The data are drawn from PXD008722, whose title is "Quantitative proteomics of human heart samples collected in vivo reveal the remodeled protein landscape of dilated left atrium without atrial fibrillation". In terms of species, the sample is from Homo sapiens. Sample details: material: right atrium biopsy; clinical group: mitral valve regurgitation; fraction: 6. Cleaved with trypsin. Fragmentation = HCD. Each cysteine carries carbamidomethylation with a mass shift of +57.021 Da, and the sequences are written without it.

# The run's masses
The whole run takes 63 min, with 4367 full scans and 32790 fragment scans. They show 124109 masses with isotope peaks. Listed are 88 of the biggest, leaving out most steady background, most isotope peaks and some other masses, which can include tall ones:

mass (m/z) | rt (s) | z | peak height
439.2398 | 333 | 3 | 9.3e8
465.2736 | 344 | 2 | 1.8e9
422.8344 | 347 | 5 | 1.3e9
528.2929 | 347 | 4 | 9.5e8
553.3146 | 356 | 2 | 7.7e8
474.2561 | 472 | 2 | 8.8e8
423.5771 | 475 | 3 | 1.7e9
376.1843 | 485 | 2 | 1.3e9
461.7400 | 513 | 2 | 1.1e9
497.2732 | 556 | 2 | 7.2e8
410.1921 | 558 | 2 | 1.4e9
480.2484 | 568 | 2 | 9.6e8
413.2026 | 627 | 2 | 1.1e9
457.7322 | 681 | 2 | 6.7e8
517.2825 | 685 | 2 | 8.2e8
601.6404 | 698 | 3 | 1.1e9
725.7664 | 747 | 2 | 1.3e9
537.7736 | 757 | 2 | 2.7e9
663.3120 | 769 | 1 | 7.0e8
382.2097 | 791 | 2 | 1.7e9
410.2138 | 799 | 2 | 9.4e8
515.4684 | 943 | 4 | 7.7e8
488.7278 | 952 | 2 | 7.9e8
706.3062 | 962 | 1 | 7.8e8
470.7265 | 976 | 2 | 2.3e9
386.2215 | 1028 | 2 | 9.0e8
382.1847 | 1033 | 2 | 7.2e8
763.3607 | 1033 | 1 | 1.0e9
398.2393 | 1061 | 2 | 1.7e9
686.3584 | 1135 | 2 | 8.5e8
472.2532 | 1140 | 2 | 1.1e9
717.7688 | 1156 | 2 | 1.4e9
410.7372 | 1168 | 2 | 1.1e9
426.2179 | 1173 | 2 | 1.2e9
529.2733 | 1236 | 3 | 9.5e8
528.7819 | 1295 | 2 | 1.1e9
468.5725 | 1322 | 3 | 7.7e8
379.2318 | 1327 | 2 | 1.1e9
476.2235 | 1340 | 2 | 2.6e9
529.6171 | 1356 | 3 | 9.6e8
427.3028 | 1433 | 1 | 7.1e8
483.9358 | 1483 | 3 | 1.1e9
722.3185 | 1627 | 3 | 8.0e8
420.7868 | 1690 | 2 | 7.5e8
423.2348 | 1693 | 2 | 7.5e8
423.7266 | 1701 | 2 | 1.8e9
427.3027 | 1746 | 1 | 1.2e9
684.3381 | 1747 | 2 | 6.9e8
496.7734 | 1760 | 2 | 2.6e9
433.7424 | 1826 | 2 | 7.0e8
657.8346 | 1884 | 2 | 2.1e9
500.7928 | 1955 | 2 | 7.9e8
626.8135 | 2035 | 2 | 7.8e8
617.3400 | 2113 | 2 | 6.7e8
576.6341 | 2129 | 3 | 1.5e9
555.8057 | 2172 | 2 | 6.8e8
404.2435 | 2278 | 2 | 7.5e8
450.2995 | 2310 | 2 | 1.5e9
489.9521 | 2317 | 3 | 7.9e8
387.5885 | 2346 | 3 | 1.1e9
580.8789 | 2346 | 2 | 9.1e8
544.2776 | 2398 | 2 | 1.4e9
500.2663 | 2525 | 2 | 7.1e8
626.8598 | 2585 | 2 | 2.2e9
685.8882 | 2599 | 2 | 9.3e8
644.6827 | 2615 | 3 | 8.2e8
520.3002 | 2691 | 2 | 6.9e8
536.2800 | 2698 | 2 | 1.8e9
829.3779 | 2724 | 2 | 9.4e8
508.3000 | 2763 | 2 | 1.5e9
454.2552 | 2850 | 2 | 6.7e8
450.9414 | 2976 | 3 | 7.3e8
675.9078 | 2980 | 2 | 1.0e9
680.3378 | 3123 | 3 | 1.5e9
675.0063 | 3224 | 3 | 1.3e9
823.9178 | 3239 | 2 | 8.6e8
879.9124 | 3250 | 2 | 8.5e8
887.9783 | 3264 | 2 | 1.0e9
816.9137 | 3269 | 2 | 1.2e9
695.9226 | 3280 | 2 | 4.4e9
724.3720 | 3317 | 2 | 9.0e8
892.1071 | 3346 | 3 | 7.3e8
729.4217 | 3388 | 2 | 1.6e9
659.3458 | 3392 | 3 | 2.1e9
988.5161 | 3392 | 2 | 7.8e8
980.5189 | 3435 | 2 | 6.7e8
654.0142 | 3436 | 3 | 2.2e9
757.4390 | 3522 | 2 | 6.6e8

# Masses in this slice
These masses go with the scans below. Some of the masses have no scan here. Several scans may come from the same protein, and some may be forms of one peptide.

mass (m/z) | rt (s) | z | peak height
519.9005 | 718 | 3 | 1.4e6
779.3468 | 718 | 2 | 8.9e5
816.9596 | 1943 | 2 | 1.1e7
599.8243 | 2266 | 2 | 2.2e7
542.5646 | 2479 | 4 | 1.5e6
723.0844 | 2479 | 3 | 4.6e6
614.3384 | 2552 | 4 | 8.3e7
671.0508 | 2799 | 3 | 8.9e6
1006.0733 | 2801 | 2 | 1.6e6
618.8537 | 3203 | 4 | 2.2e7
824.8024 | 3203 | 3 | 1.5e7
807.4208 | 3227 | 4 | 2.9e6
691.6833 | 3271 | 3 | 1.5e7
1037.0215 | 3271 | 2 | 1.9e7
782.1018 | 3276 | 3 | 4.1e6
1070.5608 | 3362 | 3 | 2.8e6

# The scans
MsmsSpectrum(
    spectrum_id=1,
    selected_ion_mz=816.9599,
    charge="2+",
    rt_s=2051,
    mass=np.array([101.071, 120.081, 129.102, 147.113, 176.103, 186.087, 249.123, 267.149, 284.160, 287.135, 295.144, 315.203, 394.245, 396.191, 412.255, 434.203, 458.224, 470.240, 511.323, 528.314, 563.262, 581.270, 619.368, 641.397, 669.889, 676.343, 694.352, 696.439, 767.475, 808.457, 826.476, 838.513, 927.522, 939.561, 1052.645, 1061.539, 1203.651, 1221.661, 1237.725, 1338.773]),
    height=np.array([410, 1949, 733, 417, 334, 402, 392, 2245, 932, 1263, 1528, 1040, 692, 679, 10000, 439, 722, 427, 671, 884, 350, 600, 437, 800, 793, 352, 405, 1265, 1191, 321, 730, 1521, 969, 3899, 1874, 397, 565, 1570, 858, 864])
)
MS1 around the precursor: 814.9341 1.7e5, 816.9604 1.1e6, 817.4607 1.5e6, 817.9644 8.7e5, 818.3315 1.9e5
Candidate peptides:
* FFTGQITAAGKVPPAK	firm
Peak identities: 147.113 = y(1) | 315.203 = y(3) | 412.255 = y(4) | 511.323 = y(5) | 696.439 = y(7) | 767.475 = y(8) | 838.513 = y(9) | 939.561 = y(10) | 1052.645 = y(11) | 1237.725 = y(13) | 619.368 = y(13)++ | 1338.773 = y(14) | 669.889 = y(14)++ | 295.144 = b(2) | 396.191 = b(3) | 581.270 = b(5) | 694.352 = b(6) | 1221.661 = b(12) | 129.102 = y(1)-H2O | 394.245 = y(4)-H2O | 563.262 = b(5)-H2O | 676.343 = b(6)-H2O | 1203.651 = b(12)-H2O | 267.149 = a(2) | 186.087 = GQ internal | 249.123 = FT internal | 287.135 = TGQ internal | 434.203 = FTGQ internal | 101.071 = imm Q | 120.081 = imm F

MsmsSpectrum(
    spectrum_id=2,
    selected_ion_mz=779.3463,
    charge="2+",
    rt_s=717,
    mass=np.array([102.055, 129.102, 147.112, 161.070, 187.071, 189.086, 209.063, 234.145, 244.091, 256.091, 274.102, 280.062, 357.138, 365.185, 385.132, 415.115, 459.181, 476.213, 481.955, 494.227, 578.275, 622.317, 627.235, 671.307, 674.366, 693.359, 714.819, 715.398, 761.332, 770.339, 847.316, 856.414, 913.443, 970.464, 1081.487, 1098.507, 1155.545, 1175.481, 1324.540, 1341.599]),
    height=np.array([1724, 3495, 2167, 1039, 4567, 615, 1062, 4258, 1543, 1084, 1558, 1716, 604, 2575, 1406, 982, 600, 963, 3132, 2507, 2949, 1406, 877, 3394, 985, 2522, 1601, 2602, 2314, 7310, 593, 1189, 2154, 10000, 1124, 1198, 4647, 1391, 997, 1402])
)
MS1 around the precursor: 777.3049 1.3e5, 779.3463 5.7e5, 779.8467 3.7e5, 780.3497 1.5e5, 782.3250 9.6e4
Candidate peptides:
* ESGEGQGGYAKEMSK	firm
Peak identities: 147.112 = y(1) | 234.145 = y(2) | 365.185 = y(3) | 494.227 = y(4) | 622.317 = y(5) | 693.359 = y(6) | 856.414 = y(7) | 913.443 = y(8) | 970.464 = y(9) | 1155.545 = y(11) | 578.275 = y(11)++ | 1341.599 = y(13) | 671.307 = y(13)++ | 714.819 = y(14)++ | 274.102 = b(3) | 1324.540 = b(13) | 129.102 = y(1)-H2O | 476.213 = y(4)-H2O | 1081.487 = y(10)-NH3 | 256.091 = b(3)-H2O | 385.132 = b(4)-H2O | 627.235 = b(7)-H2O | 847.316 = b(9)-H2O | 1175.481 = b(12)-H2O | 102.055 = a(1) | 189.086 = a(2) | 770.339 = precursor-H2O++ | 187.071 = GE internal | 244.091 = GEG internal

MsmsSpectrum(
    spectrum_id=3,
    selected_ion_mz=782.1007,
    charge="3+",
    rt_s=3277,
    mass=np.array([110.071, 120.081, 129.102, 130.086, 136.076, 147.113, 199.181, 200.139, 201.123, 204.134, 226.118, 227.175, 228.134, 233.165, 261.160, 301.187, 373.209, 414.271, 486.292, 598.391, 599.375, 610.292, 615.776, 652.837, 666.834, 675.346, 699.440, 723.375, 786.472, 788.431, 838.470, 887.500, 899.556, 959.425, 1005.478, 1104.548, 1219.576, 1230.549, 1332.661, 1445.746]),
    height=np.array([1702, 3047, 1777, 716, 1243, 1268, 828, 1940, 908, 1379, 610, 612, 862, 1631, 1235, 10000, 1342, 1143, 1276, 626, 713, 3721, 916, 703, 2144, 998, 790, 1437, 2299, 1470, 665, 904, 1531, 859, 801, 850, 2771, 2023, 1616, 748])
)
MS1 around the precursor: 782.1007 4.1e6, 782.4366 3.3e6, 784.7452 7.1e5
Candidate peptides:
* LFAQQCKEVDILISTALIPGK	firm
Peak identities: 147.113 = y(1) | 204.134 = y(2) | 301.187 = y(3) | 414.271 = y(4) | 598.391 = y(6) | 699.440 = y(7) | 786.472 = y(8) | 899.556 = y(9) | 261.160 = b(2) | 1005.478 = b(8) | 1104.548 = b(9) | 1219.576 = b(10) | 610.292 = b(10)++ | 1332.661 = b(11) | 666.834 = b(11)++ | 1445.746 = b(12) | 723.375 = b(12)++ | 129.102 = y(1)-H2O | 130.086 = y(1)-NH3 | 233.165 = a(2) | 199.181 = IL-CO internal | 201.123 = IS internal | 227.175 = IL internal | 373.209 = ISTA internal | 120.081 = imm F

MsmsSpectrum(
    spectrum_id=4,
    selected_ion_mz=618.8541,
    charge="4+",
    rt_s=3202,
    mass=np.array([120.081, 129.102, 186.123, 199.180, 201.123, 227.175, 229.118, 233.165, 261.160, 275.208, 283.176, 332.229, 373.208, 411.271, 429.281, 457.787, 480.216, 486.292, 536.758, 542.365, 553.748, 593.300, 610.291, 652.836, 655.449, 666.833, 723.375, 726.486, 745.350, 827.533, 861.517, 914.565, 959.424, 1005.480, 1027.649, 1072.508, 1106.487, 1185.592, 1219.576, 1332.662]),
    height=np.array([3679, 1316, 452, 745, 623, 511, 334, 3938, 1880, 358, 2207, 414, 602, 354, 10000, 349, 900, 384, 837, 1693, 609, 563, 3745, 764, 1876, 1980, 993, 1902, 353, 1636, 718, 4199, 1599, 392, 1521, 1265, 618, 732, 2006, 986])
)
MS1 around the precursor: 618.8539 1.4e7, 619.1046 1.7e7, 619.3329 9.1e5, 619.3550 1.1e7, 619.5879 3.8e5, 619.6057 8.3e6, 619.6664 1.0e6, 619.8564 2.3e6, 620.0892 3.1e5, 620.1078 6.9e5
Against scan 3, this peptide measures about 128.11 Da heavier. Shared peaks include that scan's b(2), b(8), b(10), b(10)++, b(11), b(11)++ and b(12)++. Shifted by that mass: scan 3's y(4) to 542.365 (y(5) here), y(6) to 726.486 (y(7) here), y(7) to 827.533 (y(8) here), y(8) to 914.565 (y(9) here), y(9) to 1027.649 (y(10) here).
Candidate peptides:
* LFAQQCKEVDILISTALIPGKK	firm
Peak identities: 275.208 = y(2) | 332.229 = y(3) | 429.281 = y(4) | 542.365 = y(5) | 655.449 = y(6) | 726.486 = y(7) | 827.533 = y(8) | 914.565 = y(9) | 457.787 = y(9)++ | 1027.649 = y(10) | 261.160 = b(2) | 1005.480 = b(8) | 1219.576 = b(10) | 610.291 = b(10)++ | 1332.662 = b(11) | 666.833 = b(11)++ | 723.375 = b(12)++ | 129.102 = y(1)-H2O | 411.271 = y(4)-H2O | 233.165 = a(2) | 186.123 = GK internal | 199.180 = IL-CO internal | 201.123 = IS internal | 227.175 = IL internal | 229.118 = EV internal | 283.176 = PGK internal | 373.208 = ISTA internal | 120.081 = imm F

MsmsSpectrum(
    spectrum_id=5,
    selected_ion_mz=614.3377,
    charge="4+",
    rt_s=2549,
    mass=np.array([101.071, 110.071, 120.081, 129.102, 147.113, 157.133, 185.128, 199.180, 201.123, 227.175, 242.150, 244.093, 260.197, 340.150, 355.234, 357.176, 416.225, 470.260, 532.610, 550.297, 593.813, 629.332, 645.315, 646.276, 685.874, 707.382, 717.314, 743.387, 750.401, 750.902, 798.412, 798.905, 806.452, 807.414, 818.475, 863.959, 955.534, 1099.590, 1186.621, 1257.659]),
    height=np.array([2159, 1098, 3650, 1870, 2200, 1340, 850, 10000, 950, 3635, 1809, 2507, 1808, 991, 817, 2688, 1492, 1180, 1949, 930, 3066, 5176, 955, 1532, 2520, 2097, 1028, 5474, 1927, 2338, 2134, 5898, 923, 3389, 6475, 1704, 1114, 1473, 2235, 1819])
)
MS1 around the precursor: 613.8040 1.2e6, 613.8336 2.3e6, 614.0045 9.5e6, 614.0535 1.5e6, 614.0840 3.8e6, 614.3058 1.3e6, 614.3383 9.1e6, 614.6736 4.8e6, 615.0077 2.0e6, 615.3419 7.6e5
Candidate peptides:
* GHIAVSAAVFPTGTKGHLLDSFAR picked at isotope +2	tentative
* INELKSVQNDSQAIAEVLNQLK	speculative
Another sequence also explains some of the peaks.
Peak identities, taking the likeliest candidate: 750.401 = y(14)++ | 707.382 = b(8) | 806.452 = b(9) | 863.959 = b(18)-H2O++ | 110.071 = imm H | 120.081 = imm F | 750.902 = y(14)++ M+1

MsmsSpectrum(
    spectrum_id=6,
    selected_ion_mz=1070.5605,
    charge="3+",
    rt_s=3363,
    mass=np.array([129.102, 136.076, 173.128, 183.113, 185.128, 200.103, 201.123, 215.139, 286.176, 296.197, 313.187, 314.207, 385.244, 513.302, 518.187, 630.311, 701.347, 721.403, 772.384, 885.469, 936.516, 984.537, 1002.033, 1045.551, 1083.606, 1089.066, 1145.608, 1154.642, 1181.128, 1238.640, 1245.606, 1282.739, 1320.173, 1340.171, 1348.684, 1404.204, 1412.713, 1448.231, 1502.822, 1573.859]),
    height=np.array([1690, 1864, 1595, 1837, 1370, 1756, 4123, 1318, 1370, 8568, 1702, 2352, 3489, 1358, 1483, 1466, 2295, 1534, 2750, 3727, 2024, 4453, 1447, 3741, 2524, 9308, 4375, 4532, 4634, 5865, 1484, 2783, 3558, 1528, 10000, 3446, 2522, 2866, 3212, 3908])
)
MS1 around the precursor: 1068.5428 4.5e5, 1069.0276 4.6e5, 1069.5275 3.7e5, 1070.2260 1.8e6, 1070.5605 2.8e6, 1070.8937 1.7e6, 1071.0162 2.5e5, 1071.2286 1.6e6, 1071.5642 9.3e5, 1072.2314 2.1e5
Candidate peptides:
* VTIAQGYDALSSMANIAGYKAVVLAANHFGR picked at isotope +1	firm
Peak identities: 630.311 = y(5) | 701.347 = y(6) | 772.384 = y(7) | 885.469 = y(8) | 984.537 = y(9) | 1083.606 = y(10) | 1154.642 = y(11) | 1282.739 = y(12) | 1502.822 = y(14) | 1573.859 = y(15) | 936.516 = y(18)++ | 1002.033 = y(19)++ | 1045.551 = y(20)++ | 1089.066 = y(21)++ | 1145.608 = y(22)++ | 1181.128 = y(23)++ | 1238.640 = y(24)++ | 1320.173 = y(25)++ | 1348.684 = y(26)++ | 1412.713 = y(27)++ | 1448.231 = y(28)++ | 201.123 = b(2) | 314.207 = b(3) | 385.244 = b(4) | 513.302 = b(5) | 1340.171 = y(26)-NH3++ | 1404.204 = y(27)-NH3++ | 183.113 = b(2)-H2O | 296.197 = b(3)-H2O | 173.128 = a(2) | 185.128 = IA internal | 200.103 = AQ internal | 215.139 = TI internal | 286.176 = TIA internal | 313.187 = IAQ internal | 136.076 = imm Y

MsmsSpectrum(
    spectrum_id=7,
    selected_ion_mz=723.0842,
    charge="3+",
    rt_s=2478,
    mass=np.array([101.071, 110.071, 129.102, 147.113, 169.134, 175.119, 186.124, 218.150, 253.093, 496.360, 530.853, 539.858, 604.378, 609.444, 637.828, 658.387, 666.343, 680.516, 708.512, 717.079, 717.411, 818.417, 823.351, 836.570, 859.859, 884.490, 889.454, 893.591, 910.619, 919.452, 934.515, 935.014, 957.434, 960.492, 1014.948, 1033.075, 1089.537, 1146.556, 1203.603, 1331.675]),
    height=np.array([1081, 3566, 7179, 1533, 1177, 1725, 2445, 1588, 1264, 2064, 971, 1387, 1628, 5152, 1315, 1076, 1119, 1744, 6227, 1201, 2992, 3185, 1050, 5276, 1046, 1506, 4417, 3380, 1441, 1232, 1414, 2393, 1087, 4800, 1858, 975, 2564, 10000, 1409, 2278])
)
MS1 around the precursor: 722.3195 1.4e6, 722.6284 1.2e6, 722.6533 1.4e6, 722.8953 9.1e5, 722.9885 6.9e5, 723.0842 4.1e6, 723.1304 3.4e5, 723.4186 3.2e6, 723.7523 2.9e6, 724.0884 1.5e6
Candidate peptides:
* RLLLLVQGKGEAACQELLR	firm
Peak identities: 175.119 = y(1) | 658.387 = y(5) | 818.417 = y(6) | 889.454 = y(7) | 960.492 = y(8) | 1089.537 = y(9) | 1146.556 = y(10) | 637.828 = y(11)++ | 1331.675 = y(12) | 666.343 = y(12)++ | 496.360 = b(4) | 609.444 = b(5) | 708.512 = b(6) | 836.570 = b(7) | 893.591 = b(8) | 539.858 = b(10)++ | 604.378 = b(11)++ | 530.853 = b(10)-H2O++ | 680.516 = a(6) | 717.079 = precursor-H2O+++ | 717.411 = precursor-NH3+++ | 186.124 = GK internal | 101.071 = imm Q

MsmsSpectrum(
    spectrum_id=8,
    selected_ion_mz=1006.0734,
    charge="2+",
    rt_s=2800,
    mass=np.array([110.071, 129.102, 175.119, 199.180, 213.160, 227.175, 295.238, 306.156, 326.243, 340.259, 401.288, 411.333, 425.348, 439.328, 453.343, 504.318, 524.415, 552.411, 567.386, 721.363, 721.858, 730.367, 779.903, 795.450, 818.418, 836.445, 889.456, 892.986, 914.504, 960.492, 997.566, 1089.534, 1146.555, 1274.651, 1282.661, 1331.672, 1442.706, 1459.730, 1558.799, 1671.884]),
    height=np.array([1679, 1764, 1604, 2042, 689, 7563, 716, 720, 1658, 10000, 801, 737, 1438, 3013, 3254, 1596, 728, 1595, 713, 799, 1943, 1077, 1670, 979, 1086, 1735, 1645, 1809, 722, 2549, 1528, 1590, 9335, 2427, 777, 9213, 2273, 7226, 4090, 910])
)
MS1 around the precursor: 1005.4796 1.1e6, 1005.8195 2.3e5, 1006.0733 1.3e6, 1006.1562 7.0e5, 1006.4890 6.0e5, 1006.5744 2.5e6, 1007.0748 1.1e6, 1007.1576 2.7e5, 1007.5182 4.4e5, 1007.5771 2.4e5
Relative to scan 7, this peptide measures about 156.10 Da lighter. Shared peaks include scan 7's y(1), y(6), y(7), y(8), y(9), y(10) and y(12). Moved by the same mass: scan 7's b(4) to 340.259 (b(3) here), b(5) to 453.343 (b(4) here), b(6) to 552.411 (b(5) here).
Candidate peptides:
* LLLLVQGKGEAACQELLR	firm
Peak identities: 175.119 = y(1) | 401.288 = y(3) | 818.418 = y(6) | 889.456 = y(7) | 960.492 = y(8) | 1089.534 = y(9) | 1146.555 = y(10) | 1274.651 = y(11) | 1331.672 = y(12) | 1459.730 = y(13) | 730.367 = y(13)++ | 1558.799 = y(14) | 779.903 = y(14)++ | 1671.884 = y(15) | 836.445 = y(15)++ | 892.986 = y(16)++ | 227.175 = b(2) | 340.259 = b(3) | 453.343 = b(4) | 552.411 = b(5) | 1442.706 = y(13)-NH3 | 721.363 = y(13)-H2O++ | 721.858 = y(13)-NH3++ | 199.180 = a(2) | 425.348 = a(4) | 524.415 = a(5) | 997.566 = precursor-NH3++ | 213.160 = LV internal | 326.243 = LLV internal | 439.328 = LLLV internal

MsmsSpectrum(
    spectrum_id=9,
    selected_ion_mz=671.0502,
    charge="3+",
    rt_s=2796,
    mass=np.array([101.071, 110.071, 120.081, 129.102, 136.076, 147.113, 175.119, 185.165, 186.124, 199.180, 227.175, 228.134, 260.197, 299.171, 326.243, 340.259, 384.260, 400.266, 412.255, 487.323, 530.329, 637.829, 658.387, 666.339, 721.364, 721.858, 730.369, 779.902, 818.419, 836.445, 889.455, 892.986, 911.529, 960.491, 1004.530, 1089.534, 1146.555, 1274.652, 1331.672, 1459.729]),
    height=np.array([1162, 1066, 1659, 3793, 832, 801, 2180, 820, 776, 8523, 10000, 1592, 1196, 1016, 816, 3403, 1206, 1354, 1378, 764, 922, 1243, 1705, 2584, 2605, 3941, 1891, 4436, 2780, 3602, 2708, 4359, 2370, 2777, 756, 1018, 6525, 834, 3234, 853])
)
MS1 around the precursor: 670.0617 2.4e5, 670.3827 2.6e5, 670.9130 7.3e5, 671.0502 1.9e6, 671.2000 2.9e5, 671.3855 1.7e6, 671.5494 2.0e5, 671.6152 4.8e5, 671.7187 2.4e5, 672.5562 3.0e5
The same neutral mass as scan 8, in a different charge state and at about the same time. Recurring here: scan 8's y(10), y(11), y(12), y(13), y(13)++, y(14)++, y(15)++ and y(16)++.
Candidate peptides:
* LLLLVQGKGEAACQELLR	firm
Peak identities: 175.119 = y(1) | 530.329 = y(4) | 658.387 = y(5) | 818.419 = y(6) | 889.455 = y(7) | 960.491 = y(8) | 1089.534 = y(9) | 1146.555 = y(10) | 1274.652 = y(11) | 637.829 = y(11)++ | 1331.672 = y(12) | 666.339 = y(12)++ | 1459.729 = y(13) | 730.369 = y(13)++ | 779.902 = y(14)++ | 836.445 = y(15)++ | 892.986 = y(16)++ | 227.175 = b(2) | 340.259 = b(3) | 384.260 = y(3)-NH3 | 721.364 = y(13)-H2O++ | 721.858 = y(13)-NH3++ | 199.180 = a(2) | 186.124 = GK internal | 228.134 = VQ internal | 326.243 = LLV internal | 101.071 = imm Q

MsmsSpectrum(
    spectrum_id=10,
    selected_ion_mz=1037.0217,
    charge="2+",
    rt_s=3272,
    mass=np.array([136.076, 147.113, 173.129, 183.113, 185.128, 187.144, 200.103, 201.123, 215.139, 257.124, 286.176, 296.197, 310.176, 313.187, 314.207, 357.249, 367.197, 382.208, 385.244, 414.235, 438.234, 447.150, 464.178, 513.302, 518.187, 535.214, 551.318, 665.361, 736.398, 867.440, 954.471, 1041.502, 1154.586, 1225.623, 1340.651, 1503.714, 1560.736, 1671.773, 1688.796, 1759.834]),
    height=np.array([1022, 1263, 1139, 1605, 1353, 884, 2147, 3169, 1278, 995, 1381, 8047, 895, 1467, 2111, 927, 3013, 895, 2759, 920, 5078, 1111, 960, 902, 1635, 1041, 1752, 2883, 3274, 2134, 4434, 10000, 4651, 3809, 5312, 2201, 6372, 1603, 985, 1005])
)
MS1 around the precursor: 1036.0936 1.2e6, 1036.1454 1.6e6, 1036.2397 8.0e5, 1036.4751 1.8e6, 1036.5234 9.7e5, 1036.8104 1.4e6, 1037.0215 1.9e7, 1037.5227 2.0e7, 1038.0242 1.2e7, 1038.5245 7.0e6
Candidate peptides:
* VTIAQGYDALSSMANIAGYK	firm
Peak identities: 147.113 = y(1) | 310.176 = y(2) | 367.197 = y(3) | 438.234 = y(4) | 551.318 = y(5) | 665.361 = y(6) | 736.398 = y(7) | 867.440 = y(8) | 954.471 = y(9) | 1041.502 = y(10) | 1154.586 = y(11) | 1225.623 = y(12) | 1340.651 = y(13) | 1503.714 = y(14) | 1560.736 = y(15) | 1688.796 = y(16) | 1759.834 = y(17) | 201.123 = b(2) | 314.207 = b(3) | 385.244 = b(4) | 513.302 = b(5) | 1671.773 = y(16)-NH3 | 183.113 = b(2)-H2O | 296.197 = b(3)-H2O | 173.129 = a(2) | 357.249 = a(4) | 185.128 = IA internal | 187.144 = TI-CO internal | 200.103 = AQ internal | 215.139 = TI internal | 257.124 = AQG internal | 286.176 = TIA internal | 313.187 = IAQ internal | 414.235 = TIAQ internal | 464.178 = QGYD internal | 136.076 = imm Y

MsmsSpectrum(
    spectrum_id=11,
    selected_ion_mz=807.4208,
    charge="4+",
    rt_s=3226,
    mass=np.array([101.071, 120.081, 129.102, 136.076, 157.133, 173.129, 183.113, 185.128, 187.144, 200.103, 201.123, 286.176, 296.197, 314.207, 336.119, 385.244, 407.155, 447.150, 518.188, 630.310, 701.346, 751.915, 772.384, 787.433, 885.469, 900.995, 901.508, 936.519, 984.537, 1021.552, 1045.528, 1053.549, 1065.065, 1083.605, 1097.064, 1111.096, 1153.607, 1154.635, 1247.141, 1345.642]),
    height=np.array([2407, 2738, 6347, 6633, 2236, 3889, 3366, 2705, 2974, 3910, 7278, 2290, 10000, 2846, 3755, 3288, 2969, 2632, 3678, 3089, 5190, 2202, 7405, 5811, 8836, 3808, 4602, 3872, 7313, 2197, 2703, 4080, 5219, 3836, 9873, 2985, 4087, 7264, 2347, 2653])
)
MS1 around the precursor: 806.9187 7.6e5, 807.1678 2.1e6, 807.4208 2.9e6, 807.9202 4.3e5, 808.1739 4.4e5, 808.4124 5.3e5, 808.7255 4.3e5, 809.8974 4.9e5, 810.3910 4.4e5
Candidate peptides:
* VTIAQGYDALSSM[+15.9949]ANIAGYKAVVLAANHFGR picked at isotope +2	firm
Peak identities: 630.310 = y(5) | 701.346 = y(6) | 772.384 = y(7) | 885.469 = y(8) | 984.537 = y(9) | 1083.605 = y(10) | 1154.635 = y(11) | 751.915 = y(14)++ | 787.433 = y(15)++ | 900.995 = y(17)++ | 936.519 = y(18)++ | 1053.549 = y(20)++ | 1097.064 = y(21)++ | 1153.607 = y(22)++ | 201.123 = b(2) | 314.207 = b(3) | 385.244 = b(4) | 1021.552 = y(20)-CH4SO++ | 1065.065 = y(21)-CH4SO++ | 183.113 = b(2)-H2O | 296.197 = b(3)-H2O | 173.129 = a(2) | 157.133 = IA-CO internal | 185.128 = IA internal | 200.103 = AQ internal | 286.176 = TIA internal | 336.119 = GYD internal | 407.155 = GYDA internal | 101.071 = imm Q | 120.081 = imm F | 136.076 = imm Y

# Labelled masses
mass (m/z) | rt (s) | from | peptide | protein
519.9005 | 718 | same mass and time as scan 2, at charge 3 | ESGEGQGGYAKEMSK | NNT
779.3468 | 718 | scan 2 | ESGEGQGGYAKEMSK | NNT
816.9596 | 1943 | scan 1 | FFTGQITAAGKVPPAK | NNT
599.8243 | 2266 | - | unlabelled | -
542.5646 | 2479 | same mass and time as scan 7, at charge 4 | RLLLLVQGKGEAACQELLR | NOL3
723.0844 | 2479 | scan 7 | RLLLLVQGKGEAACQELLR | NOL3
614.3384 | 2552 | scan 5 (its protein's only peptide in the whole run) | GHIAVSAAVFPTGTKGHLLDSFAR picked at isotope +2 (only a guess) | XPNPEP1, if the peptide is right (rests on one peptide)
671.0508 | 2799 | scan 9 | LLLLVQGKGEAACQELLR | NOL3
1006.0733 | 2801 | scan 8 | LLLLVQGKGEAACQELLR | NOL3
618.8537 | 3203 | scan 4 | LFAQQCKEVDILISTALIPGKK | NNT
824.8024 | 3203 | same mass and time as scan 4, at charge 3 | LFAQQCKEVDILISTALIPGKK | NNT
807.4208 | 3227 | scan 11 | VTIAQGYDALSSM[+15.9949]ANIAGYKAVVLAANHFGR picked at isotope +2 | NNT
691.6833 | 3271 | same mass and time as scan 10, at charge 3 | VTIAQGYDALSSMANIAGYK | NNT
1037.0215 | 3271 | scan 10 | VTIAQGYDALSSMANIAGYK | NNT
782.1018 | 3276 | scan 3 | LFAQQCKEVDILISTALIPGK | NNT
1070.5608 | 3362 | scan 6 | VTIAQGYDALSSMANIAGYKAVVLAANHFGR picked at isotope +1 | NNT

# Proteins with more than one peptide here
- Scans 1, 2, 3, 4, 6, 10 and 11: 6 peptides of NAD(P) transhydrogenase, mitochondrial (NNT, Q13423). These scans cover residues 183-229, 280-294 and 303-324 of its 1086 residues.
- Scans 7, 8 and 9: 2 peptides of Nucleolar protein 3 (NOL3, O60936). These scans cover residues 60-78 of its 208 residues.